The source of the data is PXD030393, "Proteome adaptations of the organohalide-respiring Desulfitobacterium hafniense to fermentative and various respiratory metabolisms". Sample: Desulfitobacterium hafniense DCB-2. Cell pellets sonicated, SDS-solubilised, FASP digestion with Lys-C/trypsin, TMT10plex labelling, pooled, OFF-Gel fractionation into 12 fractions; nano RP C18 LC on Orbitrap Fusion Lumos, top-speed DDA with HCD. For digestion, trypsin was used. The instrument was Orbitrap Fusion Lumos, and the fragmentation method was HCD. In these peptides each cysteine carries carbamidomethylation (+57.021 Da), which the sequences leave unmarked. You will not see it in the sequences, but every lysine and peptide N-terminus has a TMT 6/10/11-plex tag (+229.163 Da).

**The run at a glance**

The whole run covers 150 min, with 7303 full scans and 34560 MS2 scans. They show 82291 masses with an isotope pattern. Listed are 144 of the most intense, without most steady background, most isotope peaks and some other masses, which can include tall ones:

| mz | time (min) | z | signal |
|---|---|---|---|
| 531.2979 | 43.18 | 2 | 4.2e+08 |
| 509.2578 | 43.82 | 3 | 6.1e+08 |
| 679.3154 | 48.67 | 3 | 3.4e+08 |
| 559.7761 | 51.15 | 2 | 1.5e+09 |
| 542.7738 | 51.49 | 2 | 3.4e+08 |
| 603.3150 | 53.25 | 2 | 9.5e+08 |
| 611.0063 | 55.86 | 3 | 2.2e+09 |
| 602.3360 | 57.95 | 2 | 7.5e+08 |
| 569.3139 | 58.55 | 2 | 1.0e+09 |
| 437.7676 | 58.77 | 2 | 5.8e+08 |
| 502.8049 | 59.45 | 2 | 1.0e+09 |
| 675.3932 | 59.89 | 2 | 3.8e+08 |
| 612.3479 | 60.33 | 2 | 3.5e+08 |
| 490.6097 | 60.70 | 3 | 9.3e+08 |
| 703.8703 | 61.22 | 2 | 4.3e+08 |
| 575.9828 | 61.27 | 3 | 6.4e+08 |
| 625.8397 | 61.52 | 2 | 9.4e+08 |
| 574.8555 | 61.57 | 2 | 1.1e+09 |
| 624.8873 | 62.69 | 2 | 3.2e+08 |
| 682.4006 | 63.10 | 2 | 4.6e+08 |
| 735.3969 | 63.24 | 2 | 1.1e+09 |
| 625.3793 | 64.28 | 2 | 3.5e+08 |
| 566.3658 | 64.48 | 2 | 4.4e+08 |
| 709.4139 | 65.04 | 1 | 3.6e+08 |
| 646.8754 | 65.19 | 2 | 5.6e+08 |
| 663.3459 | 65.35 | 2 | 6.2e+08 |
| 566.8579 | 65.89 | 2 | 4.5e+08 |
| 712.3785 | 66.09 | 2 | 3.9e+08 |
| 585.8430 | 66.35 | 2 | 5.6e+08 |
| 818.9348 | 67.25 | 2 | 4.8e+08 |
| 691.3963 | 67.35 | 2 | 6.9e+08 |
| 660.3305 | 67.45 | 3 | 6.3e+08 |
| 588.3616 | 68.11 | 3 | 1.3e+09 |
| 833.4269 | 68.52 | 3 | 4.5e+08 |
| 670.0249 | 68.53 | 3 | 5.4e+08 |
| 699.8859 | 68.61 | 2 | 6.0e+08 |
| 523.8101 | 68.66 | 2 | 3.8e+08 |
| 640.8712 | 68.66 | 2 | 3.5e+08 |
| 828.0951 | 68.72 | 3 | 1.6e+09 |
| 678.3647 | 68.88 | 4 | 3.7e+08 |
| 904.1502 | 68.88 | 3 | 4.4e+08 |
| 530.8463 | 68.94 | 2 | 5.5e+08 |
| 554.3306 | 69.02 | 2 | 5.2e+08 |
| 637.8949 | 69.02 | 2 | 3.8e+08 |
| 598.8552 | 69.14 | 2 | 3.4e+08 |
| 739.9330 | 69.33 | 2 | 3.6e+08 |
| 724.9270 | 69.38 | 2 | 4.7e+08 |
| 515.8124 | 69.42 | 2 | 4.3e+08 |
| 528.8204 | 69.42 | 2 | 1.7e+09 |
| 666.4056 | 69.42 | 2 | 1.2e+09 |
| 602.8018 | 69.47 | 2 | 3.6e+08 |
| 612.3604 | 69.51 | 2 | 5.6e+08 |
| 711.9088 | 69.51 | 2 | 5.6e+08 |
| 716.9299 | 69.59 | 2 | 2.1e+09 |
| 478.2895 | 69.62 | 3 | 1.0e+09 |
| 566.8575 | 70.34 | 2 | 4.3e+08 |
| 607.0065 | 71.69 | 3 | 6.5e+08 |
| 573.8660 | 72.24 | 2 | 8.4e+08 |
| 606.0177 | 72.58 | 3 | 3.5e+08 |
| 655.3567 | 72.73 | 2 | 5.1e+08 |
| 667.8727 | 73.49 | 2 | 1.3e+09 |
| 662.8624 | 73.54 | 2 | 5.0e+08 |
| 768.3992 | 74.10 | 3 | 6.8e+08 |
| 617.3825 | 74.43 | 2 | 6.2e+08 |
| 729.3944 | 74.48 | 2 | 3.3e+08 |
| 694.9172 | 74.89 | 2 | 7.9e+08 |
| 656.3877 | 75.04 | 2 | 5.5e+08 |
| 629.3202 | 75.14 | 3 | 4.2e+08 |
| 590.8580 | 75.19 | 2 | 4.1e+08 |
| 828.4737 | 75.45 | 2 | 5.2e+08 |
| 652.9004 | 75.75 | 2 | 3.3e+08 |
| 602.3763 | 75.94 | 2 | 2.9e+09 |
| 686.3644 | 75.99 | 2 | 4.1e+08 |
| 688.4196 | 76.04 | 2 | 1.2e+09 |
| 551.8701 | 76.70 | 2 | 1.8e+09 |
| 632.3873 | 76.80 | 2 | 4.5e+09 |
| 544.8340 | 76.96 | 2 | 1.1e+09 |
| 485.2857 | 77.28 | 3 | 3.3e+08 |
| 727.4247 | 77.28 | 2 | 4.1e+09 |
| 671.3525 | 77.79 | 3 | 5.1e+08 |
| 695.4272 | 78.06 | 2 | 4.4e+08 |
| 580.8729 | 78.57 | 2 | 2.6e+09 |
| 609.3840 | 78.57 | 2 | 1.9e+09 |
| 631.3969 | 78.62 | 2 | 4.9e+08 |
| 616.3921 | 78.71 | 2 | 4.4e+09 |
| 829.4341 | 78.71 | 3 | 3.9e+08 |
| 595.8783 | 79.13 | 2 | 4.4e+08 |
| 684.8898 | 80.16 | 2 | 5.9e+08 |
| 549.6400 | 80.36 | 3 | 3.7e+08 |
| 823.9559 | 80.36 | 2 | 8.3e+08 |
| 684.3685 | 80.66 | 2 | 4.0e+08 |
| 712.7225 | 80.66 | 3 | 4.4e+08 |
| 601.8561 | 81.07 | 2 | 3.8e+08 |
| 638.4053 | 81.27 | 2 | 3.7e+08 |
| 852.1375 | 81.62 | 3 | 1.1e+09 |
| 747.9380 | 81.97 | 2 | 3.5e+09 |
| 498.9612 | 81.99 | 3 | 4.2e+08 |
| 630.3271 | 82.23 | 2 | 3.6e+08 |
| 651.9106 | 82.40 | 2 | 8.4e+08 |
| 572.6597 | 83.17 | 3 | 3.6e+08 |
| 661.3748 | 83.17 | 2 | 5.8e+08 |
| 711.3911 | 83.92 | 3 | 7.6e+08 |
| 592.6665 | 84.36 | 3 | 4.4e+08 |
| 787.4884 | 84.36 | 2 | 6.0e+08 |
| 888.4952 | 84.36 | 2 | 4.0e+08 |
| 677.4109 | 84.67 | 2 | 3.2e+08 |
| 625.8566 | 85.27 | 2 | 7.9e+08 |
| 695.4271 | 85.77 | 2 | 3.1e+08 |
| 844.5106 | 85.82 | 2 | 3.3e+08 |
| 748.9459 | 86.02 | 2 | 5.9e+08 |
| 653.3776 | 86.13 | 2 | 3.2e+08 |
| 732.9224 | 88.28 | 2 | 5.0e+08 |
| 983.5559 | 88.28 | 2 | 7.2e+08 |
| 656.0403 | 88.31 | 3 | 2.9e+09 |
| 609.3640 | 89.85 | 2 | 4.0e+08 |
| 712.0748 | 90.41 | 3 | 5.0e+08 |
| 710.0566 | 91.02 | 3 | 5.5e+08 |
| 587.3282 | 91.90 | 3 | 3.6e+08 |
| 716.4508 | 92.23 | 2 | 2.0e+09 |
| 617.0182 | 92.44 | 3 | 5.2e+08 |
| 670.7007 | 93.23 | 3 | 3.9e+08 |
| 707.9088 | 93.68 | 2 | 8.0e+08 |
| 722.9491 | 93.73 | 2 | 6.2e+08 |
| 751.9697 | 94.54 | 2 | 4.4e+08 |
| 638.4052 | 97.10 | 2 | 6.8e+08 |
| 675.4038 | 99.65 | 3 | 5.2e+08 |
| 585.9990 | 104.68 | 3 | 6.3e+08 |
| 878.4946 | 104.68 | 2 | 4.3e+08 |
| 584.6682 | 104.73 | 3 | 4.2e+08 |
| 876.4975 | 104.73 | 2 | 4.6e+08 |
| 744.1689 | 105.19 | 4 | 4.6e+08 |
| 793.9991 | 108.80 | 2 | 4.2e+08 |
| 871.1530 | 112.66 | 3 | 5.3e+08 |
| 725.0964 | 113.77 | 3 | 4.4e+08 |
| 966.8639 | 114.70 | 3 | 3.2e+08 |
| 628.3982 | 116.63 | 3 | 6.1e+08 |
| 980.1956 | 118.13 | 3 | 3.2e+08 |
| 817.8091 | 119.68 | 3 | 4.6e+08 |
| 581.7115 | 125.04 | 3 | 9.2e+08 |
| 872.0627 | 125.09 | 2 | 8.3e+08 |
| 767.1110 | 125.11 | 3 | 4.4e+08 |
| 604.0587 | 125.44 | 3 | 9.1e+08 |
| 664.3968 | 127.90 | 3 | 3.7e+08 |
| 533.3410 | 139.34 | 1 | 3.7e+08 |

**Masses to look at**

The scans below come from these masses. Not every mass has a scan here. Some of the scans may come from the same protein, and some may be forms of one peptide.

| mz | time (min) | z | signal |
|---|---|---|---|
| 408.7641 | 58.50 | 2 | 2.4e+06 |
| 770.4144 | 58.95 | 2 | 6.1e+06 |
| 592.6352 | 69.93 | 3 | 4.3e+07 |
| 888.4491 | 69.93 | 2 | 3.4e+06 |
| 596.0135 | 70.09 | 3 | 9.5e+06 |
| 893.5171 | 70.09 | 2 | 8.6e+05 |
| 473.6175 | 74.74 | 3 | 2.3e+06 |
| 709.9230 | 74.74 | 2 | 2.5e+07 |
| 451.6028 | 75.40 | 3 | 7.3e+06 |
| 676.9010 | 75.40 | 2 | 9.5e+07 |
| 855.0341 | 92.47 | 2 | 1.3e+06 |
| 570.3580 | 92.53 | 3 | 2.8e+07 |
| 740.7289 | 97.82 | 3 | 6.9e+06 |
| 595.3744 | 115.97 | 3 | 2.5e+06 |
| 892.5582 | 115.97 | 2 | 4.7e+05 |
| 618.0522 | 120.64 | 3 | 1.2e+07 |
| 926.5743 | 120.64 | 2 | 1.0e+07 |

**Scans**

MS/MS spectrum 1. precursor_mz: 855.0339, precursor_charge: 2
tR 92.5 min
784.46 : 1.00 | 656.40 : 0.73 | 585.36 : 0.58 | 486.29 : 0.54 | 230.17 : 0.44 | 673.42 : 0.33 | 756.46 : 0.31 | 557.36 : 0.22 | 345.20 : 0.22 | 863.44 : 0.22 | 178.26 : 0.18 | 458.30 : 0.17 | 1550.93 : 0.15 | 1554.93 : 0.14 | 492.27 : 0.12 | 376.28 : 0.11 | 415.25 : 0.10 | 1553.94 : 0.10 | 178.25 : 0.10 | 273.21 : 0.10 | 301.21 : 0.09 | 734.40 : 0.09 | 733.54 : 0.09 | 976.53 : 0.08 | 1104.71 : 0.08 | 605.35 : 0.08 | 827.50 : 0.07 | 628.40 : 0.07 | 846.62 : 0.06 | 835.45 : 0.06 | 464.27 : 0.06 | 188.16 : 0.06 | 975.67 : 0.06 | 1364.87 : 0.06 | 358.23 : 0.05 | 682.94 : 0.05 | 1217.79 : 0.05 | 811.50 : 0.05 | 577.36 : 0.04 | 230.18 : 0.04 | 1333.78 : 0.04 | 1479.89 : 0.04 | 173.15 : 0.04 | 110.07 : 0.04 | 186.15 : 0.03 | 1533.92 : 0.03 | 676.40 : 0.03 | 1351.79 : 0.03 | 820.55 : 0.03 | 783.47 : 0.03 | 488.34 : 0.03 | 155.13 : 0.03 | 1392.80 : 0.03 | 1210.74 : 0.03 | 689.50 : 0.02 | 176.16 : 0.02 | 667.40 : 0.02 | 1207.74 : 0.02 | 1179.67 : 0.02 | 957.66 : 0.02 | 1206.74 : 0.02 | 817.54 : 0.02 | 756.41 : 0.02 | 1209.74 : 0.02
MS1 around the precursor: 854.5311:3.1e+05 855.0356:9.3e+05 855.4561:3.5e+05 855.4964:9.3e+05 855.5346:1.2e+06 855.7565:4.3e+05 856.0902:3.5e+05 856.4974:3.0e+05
Peak identities:
y1 +K	376.28
y2 +K	733.54
y3 +I	846.62
y4 +E	975.67
y4++	488.34
y5 +E	1104.71
y6 +L	1217.79
y7 +F	1364.87
y7++	682.94
b1 +D	345.20
b2 +F	492.27
b3 +L	605.35
b4 +E	734.40
b5 +E	863.44
b6 +I	976.53
b7 +K	1333.78
b7++	667.40
y4-H2O	957.66
a2	464.27
a3	577.36
a5	835.45
intact tag	230.17
Peptide matches:
#1 DFLEEIKK (confidence 99%)
Protein: Isocitrate dehydrogenase [NADP] (Dhaf_1523, B8FP50)

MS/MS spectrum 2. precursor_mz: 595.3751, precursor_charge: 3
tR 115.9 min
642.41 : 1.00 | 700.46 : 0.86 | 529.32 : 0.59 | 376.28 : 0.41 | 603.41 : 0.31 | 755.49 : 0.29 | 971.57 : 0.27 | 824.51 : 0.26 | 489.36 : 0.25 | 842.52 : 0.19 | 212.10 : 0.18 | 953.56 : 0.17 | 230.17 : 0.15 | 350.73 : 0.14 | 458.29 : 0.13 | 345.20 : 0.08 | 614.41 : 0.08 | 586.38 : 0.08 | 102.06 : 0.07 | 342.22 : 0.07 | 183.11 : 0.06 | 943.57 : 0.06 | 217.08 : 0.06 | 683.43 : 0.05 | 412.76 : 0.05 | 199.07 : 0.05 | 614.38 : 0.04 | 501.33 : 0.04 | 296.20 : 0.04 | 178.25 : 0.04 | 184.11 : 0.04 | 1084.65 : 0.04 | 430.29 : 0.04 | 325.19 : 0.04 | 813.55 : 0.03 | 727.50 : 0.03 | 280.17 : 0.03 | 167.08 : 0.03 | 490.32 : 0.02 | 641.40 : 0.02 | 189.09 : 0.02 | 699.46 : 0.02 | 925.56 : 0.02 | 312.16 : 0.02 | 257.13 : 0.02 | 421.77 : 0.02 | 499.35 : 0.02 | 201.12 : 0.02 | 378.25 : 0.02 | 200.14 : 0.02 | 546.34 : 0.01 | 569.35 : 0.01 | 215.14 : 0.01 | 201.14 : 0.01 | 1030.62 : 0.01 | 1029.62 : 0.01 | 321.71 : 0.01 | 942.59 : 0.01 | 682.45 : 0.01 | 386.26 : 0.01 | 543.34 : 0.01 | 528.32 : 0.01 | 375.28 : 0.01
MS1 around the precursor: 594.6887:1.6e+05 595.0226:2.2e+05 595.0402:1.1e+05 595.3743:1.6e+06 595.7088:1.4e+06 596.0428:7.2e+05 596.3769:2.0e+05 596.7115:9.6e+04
Peak identities:
y1 +K	376.28
y2 +I	489.36
y3 +N	603.41
y4 +P	700.46
y4++	350.73
y5 +L	813.55
y6 +E	942.59
y7 +S	1029.62
b1 +D	345.20
b2 +L	458.29
b3 +A	529.32
b4 +L	642.41
b5 +I	755.49
b6 +S	842.52
b7 +E	971.57
b8 +L	1084.65
y3-NH3	586.38
y4-H2O	682.45
y4-NH3	683.43
y4-NH3++	342.22
y6-NH3	925.56
b6-H2O	824.51
b7-H2O	953.56
a2	430.29
a3	501.33
a4	614.41
a5	727.50
a7	943.57
internal-IS-H2O	183.11
internal-PN-CO	184.11
internal-SE-CO	189.09
internal-SE-H2O	199.07
internal-IS	201.12
internal-PN	212.10
internal-SE	217.08
internal-LPN	325.19
immonium E	102.06
intact tag	230.17
y7 isotope	1030.62
Peptide matches:
#1 DLALISELPNIK (confidence 99%)
Protein: Isocitrate dehydrogenase [NADP] (Dhaf_1523, B8FP50)

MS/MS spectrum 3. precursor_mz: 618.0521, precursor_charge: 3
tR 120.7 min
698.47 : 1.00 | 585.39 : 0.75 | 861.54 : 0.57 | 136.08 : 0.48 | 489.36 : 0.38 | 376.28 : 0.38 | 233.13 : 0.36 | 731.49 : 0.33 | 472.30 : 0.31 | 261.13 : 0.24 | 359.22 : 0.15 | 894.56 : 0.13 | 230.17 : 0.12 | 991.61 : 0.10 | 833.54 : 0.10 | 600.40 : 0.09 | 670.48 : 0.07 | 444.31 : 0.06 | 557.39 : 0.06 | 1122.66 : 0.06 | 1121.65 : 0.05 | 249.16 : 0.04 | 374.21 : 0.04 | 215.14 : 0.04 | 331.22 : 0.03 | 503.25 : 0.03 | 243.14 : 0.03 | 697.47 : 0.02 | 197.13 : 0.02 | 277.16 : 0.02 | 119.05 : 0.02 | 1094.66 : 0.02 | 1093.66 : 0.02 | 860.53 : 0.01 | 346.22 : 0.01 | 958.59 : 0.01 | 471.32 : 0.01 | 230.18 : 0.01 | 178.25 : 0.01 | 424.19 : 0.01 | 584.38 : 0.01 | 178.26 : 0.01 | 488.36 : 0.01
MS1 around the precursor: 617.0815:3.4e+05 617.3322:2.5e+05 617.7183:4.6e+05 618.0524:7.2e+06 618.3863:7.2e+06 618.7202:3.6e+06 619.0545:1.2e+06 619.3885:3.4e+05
Peak identities:
y1 +K	376.28
y2 +L	489.36
y4 +IE	731.49
y5 +Y	894.56
y6 +P	991.61
b1 +E	359.22
b2 +I	472.30
b3 +L	585.39
b4 +L	698.47
b5 +Y	861.54
b6 +P	958.59
b7 +Y	1121.65
y3-H2O	600.40
a1	331.22
a2	444.31
a3	557.39
a4	670.48
a5	833.54
a7	1093.66
internal-IE-CO	215.14
internal-YP-CO	233.13
internal-IE	243.14
internal-LY-CO	249.16
internal-YP	261.13
internal-LY	277.16
internal-LYP	374.21
internal-YPY	424.19
internal-PYIE	503.25
immonium Y	136.08
intact tag	230.17
a7 isotope	1094.66
b7 isotope	1122.66
Peptide matches:
#1 EILLYPYIELK (confidence 99%)
Protein: Isocitrate dehydrogenase [NADP] (Dhaf_1523, B8FP50)

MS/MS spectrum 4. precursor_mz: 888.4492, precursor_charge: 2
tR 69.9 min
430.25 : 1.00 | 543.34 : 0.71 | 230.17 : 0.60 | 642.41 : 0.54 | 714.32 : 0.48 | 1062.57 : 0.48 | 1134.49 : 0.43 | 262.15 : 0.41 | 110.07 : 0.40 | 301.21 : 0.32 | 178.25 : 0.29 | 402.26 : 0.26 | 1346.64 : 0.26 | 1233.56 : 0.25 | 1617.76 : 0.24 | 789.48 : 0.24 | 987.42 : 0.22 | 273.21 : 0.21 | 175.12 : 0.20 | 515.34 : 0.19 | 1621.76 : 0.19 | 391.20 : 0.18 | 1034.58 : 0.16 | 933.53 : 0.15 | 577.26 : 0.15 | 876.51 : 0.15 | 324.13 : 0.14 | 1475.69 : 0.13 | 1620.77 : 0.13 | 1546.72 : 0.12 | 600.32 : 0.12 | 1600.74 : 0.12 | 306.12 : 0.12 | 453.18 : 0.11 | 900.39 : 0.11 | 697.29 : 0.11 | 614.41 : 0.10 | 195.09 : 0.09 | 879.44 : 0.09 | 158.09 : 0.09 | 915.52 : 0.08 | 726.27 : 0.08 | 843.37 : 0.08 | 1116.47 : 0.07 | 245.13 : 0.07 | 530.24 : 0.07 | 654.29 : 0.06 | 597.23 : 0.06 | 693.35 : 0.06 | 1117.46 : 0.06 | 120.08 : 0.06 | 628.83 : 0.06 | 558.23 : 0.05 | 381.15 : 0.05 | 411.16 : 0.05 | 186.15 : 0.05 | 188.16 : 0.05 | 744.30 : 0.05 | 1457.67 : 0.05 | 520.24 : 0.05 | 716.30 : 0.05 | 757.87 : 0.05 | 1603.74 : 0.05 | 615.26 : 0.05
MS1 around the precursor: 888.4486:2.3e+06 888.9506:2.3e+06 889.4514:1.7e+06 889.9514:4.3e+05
Peak identities:
y1 +R	175.12
y2 +S	262.15
y3 +E	391.20
y4 +E	520.24
y5 +G	577.26
y6 +H	714.32
y7 +E	843.37
y8 +G	900.39
y9 +S	987.42
y10 +F	1134.49
y11 +V	1233.56
y12 +L	1346.64
y13 +E	1475.69
b1 +A	301.21
b2 +E	430.25
b3 +L	543.34
b4 +V	642.41
b5 +F	789.48
b6 +S	876.51
b7 +G	933.53
b8 +E	1062.57
b9++ +H	600.32
b10++ +G	628.83
b11++ +E	693.35
b12++ +E	757.87
y1-NH3	158.09
y2-NH3	245.13
y6-NH3	697.29
y10-H2O	1116.47
y10-NH3	1117.46
y13-H2O	1457.67
b7-H2O	915.52
a1	273.21
a2	402.26
a3	515.34
a4	614.41
a8	1034.58
p-H2O++	879.44
internal-HG	195.09
internal-GEH-H2O	306.12
internal-GEH	324.13
internal-GEHG	381.15
internal-SGEH	411.16
internal-EHGE	453.18
immonium H	110.07
immonium F	120.08
intact tag	230.17
Peptide matches:
#1 AELVFSGEHGEESR (confidence 99%)
Protein: Isocitrate dehydrogenase [NADP] (Dhaf_1523, B8FP50)

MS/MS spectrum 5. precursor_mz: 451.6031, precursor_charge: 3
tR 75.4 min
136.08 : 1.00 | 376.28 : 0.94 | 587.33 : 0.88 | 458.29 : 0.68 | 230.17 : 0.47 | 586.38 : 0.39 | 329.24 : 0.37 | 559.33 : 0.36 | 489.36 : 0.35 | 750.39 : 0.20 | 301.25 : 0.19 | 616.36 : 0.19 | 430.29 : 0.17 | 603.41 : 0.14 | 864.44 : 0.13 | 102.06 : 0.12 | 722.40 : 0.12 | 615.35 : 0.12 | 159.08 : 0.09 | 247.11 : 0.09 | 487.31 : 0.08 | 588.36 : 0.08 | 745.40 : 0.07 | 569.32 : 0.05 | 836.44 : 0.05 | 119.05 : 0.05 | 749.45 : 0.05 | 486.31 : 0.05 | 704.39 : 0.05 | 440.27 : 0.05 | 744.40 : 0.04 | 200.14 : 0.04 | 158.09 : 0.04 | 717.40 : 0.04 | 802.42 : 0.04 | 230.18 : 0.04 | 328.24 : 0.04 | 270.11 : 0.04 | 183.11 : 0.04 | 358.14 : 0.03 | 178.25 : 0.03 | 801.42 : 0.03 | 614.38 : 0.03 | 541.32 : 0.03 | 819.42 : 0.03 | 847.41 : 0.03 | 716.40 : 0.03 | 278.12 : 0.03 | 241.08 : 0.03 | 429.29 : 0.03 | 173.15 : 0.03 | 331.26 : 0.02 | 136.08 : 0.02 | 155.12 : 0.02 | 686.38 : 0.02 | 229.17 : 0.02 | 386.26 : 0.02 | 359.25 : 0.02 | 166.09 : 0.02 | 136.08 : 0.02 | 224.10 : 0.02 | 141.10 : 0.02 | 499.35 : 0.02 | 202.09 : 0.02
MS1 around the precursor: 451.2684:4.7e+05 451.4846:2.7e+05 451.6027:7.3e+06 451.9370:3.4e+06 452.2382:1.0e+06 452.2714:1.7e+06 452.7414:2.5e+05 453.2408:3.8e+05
Peak identities:
y1 +K	376.28
y2 +L	489.36
y3 +N	603.41
b1 +V	329.24
b2 +E	458.29
b3 +E	587.33
b4 +Y	750.39
b5 +N	864.44
y1-NH3	359.25
y3-NH3	586.38
y4-NH3	749.45
b2-H2O	440.27
b3-H2O	569.32
b5-NH3	847.41
a1	301.25
a2	430.29
a3	559.33
a4	722.40
a5	836.44
internal-YN	278.12
immonium E	102.06
immonium Y	136.08
intact tag	230.17
Peptide matches:
#1 VEEYNLK (confidence 98%)
Protein: Isocitrate dehydrogenase [NADP] (Dhaf_1523, B8FP50)

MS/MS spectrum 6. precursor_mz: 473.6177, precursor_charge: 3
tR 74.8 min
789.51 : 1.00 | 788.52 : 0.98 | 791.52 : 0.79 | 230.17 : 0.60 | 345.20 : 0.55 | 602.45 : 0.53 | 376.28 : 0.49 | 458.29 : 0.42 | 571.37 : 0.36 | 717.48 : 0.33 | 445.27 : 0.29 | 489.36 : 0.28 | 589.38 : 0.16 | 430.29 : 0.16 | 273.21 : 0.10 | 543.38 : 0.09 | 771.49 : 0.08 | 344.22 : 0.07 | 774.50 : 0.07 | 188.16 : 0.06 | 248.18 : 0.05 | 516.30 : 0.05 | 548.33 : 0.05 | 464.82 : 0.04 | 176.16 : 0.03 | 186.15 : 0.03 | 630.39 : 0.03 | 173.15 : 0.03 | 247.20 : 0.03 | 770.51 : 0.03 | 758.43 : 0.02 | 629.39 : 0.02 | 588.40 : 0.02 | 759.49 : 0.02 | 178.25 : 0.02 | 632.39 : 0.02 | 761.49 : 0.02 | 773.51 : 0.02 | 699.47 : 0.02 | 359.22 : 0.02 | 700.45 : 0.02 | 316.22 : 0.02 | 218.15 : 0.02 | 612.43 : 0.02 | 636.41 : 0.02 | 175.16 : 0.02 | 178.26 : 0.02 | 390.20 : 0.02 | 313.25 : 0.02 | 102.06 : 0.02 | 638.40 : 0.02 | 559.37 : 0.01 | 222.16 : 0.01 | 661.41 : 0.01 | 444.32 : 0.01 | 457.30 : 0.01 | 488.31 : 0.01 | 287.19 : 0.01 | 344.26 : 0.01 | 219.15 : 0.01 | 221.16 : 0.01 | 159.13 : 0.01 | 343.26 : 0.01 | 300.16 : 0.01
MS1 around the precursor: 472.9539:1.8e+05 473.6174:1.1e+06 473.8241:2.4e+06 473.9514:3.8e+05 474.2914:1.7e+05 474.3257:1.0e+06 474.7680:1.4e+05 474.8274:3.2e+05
Peak identities:
y1 +K	376.28
y3 +GD	548.33
y4 +I	661.41
b3 +ASQ	516.30
b4 +L	629.39
b5 +E	758.43
a1	273.21
a3	488.31
immonium E	102.06
intact tag	230.17
Peptide matches:
#1 ASQLEIGDK (confidence 90%)
Protein: Lon protease (lon, B8FVH1)

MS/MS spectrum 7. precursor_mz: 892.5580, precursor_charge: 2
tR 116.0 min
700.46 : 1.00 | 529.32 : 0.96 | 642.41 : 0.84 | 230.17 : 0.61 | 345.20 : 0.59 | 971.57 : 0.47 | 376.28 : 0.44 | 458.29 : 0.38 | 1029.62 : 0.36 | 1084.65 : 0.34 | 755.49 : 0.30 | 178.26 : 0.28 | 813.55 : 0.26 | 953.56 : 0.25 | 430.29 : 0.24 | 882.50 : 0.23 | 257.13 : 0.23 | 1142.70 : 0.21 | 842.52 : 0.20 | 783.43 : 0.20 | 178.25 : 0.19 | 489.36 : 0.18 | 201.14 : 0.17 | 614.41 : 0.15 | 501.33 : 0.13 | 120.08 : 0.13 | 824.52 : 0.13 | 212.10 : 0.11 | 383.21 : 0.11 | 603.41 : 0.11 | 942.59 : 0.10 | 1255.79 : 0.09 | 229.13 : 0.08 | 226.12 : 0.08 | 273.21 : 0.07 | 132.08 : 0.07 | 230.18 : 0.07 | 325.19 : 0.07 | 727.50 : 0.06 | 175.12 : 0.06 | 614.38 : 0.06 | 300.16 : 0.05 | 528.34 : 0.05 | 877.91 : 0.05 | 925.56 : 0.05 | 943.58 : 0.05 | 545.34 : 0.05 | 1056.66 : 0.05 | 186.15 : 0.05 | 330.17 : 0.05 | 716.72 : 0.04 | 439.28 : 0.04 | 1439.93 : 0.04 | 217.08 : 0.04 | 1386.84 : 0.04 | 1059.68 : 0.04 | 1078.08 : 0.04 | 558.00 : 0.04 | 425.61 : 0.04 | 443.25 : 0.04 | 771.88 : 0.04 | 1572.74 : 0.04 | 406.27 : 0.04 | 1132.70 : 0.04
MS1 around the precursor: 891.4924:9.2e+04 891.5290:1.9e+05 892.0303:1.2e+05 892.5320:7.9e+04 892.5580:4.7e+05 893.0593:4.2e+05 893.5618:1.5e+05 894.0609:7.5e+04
Same neutral mass as scan 2, at another charge and at about the same time. The peaks in common include that scan's b8, y1, y2, y3, y4, y5, y6 and y7.
Peak identities:
y1 +K	376.28
y2 +I	489.36
y3 +N	603.41
y4 +P	700.46
y5 +L	813.55
y6 +E	942.59
y7 +S	1029.62
y8 +I	1142.70
y9 +L	1255.79
y11 +LA	1439.93
b1 +D	345.20
b2 +L	458.29
b3 +A	529.32
b4 +L	642.41
b5 +I	755.49
b6 +S	842.52
b7 +E	971.57
b8 +L	1084.65
y6-NH3	925.56
b6-H2O	824.52
b7-H2O	953.56
a2	430.29
a3	501.33
a4	614.41
a5	727.50
a7	943.58
a8	1056.66
internal-PN	212.10
internal-SE	217.08
internal-LPN	325.19
internal-ISE	330.17
internal-LISE	443.25
intact tag	230.17
Peptide matches:
#1 DLALISELPNIK (confidence 99%)
Protein: Isocitrate dehydrogenase [NADP] (Dhaf_1523, B8FP50)

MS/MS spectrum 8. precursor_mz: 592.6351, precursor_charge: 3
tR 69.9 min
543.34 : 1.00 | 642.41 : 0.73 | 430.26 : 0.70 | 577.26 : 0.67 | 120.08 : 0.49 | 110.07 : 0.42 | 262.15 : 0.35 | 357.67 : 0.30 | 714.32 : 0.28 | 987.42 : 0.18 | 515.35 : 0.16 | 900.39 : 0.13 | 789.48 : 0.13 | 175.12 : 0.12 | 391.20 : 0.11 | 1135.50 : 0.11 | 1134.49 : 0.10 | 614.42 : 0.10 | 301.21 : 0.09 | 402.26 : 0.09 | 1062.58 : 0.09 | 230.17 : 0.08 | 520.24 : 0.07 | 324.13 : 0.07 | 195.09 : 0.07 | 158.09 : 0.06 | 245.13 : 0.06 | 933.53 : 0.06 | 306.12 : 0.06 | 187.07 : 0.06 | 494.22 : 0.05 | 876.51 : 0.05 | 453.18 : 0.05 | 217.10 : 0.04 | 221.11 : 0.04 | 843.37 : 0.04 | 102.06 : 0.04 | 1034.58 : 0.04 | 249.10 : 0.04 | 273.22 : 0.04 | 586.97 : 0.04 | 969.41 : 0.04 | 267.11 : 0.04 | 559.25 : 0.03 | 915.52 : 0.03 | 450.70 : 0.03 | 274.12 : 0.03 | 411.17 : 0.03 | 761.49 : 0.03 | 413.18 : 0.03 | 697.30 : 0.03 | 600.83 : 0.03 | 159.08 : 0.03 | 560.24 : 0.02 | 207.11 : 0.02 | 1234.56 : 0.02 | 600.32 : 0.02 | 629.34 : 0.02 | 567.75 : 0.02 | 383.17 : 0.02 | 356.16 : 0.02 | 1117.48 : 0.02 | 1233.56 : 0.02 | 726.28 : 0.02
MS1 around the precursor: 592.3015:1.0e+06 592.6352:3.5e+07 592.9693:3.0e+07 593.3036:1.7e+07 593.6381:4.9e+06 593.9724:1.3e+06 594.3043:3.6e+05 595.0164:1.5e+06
The same neutral mass as scan 4, at another charge and at about the same time. Recurring here: scan 4's y4, y5, y6, y7, y8, y9, y10 and y11.
Peak identities:
y1 +R	175.12
y2 +S	262.15
y3 +E	391.20
y4 +E	520.24
y5 +G	577.26
y6 +H	714.32
y6++	357.67
y7 +E	843.37
y8 +G	900.39
y8++	450.70
y9 +S	987.42
y9++	494.22
y10 +F	1134.49
y10++	567.75
y11 +V	1233.56
b1 +A	301.21
b2 +E	430.26
b3 +L	543.34
b4 +V	642.41
b5 +F	789.48
b6 +S	876.51
b7 +G	933.53
b8 +E	1062.58
b9++ +H	600.32
y1-NH3	158.09
y2-NH3	245.13
y5-H2O	559.25
y5-NH3	560.24
y6-NH3	697.30
y7-H2O++	413.18
y9-H2O	969.41
b7-H2O	915.52
a1	273.22
a2	402.26
a3	515.35
a4	614.42
a5	761.49
a8	1034.58
internal-GE-CO	159.08
internal-GE	187.07
internal-HG	195.09
internal-EH-H2O	249.10
internal-EH	267.11
internal-GEH-H2O	306.12
internal-GEH	324.13
internal-SGEH	411.17
internal-EHGE	453.18
immonium E	102.06
immonium H	110.07
immonium F	120.08
intact tag	230.17
b9++ isotope	600.83
y10 isotope	1135.50
y11 isotope	1234.56
Peptide matches:
#1 AELVFSGEHGEESR (confidence 99%)
Protein: Isocitrate dehydrogenase [NADP] (Dhaf_1523, B8FP50)

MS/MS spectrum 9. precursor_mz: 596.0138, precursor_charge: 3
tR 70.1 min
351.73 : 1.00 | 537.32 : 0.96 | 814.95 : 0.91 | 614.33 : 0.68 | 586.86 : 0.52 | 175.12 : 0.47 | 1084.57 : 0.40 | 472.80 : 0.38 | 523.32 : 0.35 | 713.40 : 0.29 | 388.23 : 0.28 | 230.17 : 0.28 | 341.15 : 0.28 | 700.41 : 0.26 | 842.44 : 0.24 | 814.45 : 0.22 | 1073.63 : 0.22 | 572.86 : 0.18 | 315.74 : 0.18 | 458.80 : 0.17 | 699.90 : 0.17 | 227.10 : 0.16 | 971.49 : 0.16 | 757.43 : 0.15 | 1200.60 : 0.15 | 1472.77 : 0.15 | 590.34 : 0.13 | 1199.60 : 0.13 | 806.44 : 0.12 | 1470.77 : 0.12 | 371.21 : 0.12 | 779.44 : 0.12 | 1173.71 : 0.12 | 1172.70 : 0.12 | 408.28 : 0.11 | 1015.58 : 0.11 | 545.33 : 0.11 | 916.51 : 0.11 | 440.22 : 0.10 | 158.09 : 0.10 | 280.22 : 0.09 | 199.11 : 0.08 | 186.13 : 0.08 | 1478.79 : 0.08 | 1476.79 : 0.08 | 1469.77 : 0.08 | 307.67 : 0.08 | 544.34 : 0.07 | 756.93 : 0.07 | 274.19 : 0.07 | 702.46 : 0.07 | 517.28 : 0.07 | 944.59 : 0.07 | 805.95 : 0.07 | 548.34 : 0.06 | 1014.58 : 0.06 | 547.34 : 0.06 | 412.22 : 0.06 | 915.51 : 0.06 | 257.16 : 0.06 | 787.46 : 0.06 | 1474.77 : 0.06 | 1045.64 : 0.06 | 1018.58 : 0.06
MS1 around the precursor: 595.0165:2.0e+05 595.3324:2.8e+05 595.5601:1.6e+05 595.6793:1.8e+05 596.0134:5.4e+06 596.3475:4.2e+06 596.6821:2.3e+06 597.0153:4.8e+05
Peak identities:
y1 +R	175.12
y2 +V	274.19
y3 +N	388.23
y4 +E	517.28
y5 +P	614.33
y5++	307.67
y6 +V	713.40
y7 +E	842.44
y8 +E	971.49
y9 +L	1084.57
y10 +D	1199.60
b2 +KD	702.46
b2++	351.73
b3++ +L	408.28
b4 +E	944.59
b4++	472.80
b5 +E	1073.63
b5++	537.32
b6 +V	1172.70
b6++	586.86
b8++ +PE	699.90
b9++ +N	756.93
y1-NH3	158.09
y2-NH3	257.16
y3-NH3	371.21
a5	1045.64
internal-PE-CO	199.11
internal-PE	227.10
internal-PEN	341.15
internal-VPEN	440.22
intact tag	230.17
b8++ isotope	700.41
b6 isotope	1173.71
y10 isotope	1200.60
Peptide matches:
#1 KDLEEVPENVR (confidence 99%)
Protein: Lon protease (lon, B8FVH1)

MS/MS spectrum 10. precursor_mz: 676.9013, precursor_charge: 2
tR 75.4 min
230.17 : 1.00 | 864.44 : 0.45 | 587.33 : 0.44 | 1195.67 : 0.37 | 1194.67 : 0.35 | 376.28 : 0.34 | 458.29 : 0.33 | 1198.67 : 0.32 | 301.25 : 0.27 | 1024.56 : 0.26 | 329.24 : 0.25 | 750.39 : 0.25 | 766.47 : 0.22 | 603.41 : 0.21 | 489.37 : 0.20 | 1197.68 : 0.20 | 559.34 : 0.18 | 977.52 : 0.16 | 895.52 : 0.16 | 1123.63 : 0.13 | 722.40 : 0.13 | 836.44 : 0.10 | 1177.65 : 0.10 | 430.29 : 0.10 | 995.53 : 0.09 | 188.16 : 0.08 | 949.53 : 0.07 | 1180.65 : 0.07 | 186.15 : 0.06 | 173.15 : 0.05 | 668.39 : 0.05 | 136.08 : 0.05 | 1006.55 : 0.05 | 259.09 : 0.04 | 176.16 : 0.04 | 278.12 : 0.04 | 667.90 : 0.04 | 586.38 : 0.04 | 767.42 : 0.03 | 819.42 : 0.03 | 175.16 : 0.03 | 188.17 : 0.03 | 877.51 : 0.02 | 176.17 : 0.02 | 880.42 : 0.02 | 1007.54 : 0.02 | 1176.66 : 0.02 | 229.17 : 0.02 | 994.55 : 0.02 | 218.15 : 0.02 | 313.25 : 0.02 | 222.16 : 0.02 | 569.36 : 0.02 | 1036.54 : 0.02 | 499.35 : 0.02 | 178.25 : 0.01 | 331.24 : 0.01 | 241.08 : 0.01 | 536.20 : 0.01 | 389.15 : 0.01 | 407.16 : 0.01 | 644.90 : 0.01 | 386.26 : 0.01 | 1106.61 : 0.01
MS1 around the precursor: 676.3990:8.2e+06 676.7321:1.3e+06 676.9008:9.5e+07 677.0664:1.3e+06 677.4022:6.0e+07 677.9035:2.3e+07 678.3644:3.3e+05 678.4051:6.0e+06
The same neutral mass as scan 5, in a different charge state and at about the same time. Shared peaks include that scan's b1, b2, b3, b4, b5, y1, y2 and y3.
Peak identities:
y1 +K	376.28
y2 +L	489.37
y3 +N	603.41
y4 +Y	766.47
y5 +E	895.52
y6 +E	1024.56
b1 +V	329.24
b2 +E	458.29
b3 +E	587.33
b4 +Y	750.39
b5 +N	864.44
b6 +L	977.52
y3-NH3	586.38
y5-H2O	877.51
y6-H2O	1006.55
y6-NH3	1007.54
a1	301.25
a2	430.29
a3	559.34
a4	722.40
a5	836.44
a6	949.53
p-H2O++	667.90
p-NH3++	668.39
internal-EE-H2O	241.08
internal-EE	259.09
internal-YN	278.12
internal-EYN-H2O	389.15
internal-EYN	407.16
internal-EEYN	536.20
immonium Y	136.08
intact tag	230.17
Peptide matches:
#1 VEEYNLK (confidence 99%)
Protein: Isocitrate dehydrogenase [NADP] (Dhaf_1523, B8FP50)

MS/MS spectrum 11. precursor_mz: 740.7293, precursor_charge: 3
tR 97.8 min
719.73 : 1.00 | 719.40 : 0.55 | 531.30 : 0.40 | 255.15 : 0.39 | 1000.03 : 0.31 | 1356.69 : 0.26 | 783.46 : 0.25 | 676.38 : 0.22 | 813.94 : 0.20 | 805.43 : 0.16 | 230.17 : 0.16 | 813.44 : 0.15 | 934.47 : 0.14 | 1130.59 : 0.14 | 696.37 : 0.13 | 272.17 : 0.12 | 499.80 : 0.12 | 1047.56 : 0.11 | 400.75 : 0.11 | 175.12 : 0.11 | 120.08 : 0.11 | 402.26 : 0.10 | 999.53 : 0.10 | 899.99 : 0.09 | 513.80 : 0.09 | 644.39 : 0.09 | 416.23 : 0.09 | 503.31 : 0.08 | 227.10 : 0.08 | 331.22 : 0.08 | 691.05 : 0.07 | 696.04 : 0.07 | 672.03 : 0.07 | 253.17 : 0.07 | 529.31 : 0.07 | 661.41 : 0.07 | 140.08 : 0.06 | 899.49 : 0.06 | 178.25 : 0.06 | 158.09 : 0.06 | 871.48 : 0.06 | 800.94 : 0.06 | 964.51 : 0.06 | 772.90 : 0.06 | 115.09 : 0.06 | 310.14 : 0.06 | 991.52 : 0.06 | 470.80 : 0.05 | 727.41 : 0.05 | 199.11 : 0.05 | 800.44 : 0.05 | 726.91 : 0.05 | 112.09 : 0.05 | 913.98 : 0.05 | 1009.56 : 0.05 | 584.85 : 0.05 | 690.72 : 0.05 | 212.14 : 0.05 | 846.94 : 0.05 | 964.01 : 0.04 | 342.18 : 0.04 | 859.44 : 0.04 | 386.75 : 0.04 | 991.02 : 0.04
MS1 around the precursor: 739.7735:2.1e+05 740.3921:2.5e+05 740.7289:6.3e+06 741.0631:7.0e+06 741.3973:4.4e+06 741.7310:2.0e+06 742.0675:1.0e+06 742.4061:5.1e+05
Peak identities:
y1 +R	175.12
y2 +P	272.17
y4 +GS	416.23
y5 +L	529.31
y6 +F	676.38
y7 +E	805.43
y8 +E	934.47
y9 +L	1047.56
b1 +T	331.22
b2 +A	402.26
b3 +E	531.30
b4 +L	644.39
b5++ +R	400.75
b7++ +PE	513.80
b11++	772.90
y1-NH3	158.09
y2-NH3	255.15
y3-NH3	342.18
y10-CH4SO	1130.59
y12-CH4SO	1356.69
b5-NH3	783.46
b7-NH3	1009.56
a3	503.31
p-CH4SO+++	719.40
immonium R-NH3	112.09
immonium F	120.08
intact tag	230.17
p-CH4SO+++ isotope	719.73
Peptide matches:
#1 TAELRPEM(+15.99)LEEFLGSPR (confidence 99%)
Protein: Lon protease (lon, B8FVH1)

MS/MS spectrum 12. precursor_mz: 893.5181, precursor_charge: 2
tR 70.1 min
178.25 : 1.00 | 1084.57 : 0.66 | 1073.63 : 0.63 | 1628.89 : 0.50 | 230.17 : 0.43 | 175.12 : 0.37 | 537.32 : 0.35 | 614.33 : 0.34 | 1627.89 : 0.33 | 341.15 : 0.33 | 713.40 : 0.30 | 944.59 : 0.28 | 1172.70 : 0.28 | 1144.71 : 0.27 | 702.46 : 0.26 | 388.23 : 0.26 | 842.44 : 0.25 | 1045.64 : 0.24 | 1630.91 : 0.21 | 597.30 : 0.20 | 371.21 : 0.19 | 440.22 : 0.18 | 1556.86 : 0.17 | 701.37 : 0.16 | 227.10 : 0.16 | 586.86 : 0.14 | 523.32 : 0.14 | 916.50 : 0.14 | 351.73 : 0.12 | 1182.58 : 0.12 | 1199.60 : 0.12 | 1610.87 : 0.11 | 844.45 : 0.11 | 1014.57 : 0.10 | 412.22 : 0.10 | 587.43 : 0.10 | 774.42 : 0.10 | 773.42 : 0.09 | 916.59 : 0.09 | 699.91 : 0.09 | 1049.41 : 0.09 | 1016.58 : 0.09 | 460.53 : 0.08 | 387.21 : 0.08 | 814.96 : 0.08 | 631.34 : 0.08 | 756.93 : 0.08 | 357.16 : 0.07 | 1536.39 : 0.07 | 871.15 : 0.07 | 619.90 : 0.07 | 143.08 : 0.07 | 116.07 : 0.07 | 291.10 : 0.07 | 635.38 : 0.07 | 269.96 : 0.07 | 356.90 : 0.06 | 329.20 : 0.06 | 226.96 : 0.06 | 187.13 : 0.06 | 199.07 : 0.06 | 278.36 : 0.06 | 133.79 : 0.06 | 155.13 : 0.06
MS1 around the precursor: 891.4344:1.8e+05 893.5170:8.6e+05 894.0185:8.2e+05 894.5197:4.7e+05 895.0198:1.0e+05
Same neutral mass as scan 9, in a different charge state and at about the same time. The peaks in common include scan 9's b9++, y1, y3, y5, y6, y7, y9 and y10.
Peak identities:
y1 +R	175.12
y3 +NV	388.23
y5 +PE	614.33
y6 +V	713.40
y7 +E	842.44
y9 +LE	1084.57
y10 +D	1199.60
b1 +K	587.43
b2 +D	702.46
b4 +LE	944.59
b5 +E	1073.63
b5++	537.32
b6 +V	1172.70
b6++	586.86
b7++ +P	635.38
b8++ +E	699.91
b9++ +N	756.93
y3-NH3	371.21
y5-NH3	597.30
y10-NH3	1182.58
a4	916.59
a5	1045.64
a6	1144.71
internal-PE	227.10
internal-PEN	341.15
internal-VPEN	440.22
intact tag	230.17
Peptide matches:
#1 KDLEEVPENVR (confidence 99%)
Protein: Lon protease (lon, B8FVH1)

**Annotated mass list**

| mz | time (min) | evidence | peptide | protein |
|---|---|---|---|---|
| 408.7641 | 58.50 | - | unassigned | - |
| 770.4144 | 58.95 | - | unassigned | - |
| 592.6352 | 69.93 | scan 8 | AELVFSGEHGEESR | Isocitrate dehydrogenase [NADP] (B8FP50) |
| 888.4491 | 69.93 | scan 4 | AELVFSGEHGEESR | Isocitrate dehydrogenase [NADP] (B8FP50) |
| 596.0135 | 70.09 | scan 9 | KDLEEVPENVR | lon |
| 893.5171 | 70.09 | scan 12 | KDLEEVPENVR | lon |
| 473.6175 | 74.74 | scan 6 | ASQLEIGDK | lon |
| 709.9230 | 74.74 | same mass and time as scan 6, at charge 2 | ASQLEIGDK | lon |
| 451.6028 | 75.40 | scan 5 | VEEYNLK | Isocitrate dehydrogenase [NADP] (B8FP50) |
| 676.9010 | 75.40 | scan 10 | VEEYNLK | Isocitrate dehydrogenase [NADP] (B8FP50) |
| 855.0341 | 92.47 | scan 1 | DFLEEIKK | Isocitrate dehydrogenase [NADP] (B8FP50) |
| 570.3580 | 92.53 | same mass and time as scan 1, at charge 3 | DFLEEIKK | Isocitrate dehydrogenase [NADP] (B8FP50) |
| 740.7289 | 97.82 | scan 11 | TAELRPEM(+15.99)LEEFLGSPR | lon |
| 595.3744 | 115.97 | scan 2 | DLALISELPNIK | Isocitrate dehydrogenase [NADP] (B8FP50) |
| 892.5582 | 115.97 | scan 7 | DLALISELPNIK | Isocitrate dehydrogenase [NADP] (B8FP50) |
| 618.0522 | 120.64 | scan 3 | EILLYPYIELK | Isocitrate dehydrogenase [NADP] (B8FP50) |
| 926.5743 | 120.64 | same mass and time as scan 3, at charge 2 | EILLYPYIELK | Isocitrate dehydrogenase [NADP] (B8FP50) |

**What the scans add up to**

- Scans 1, 2, 3, 4, 5, 7, 8 and 10: 5 peptides of Isocitrate dehydrogenase [NADP] (Dhaf_1523, B8FP50). These scans cover residues 28-38, 83-89, 152-165, 372-383 and 389-396 of its 403 residues.
- Scans 6, 9, 11 and 12: 3 peptides of Lon protease (lon, B8FVH1). These scans cover residues 516-524, 564-580 and 739-749 of its 804 residues.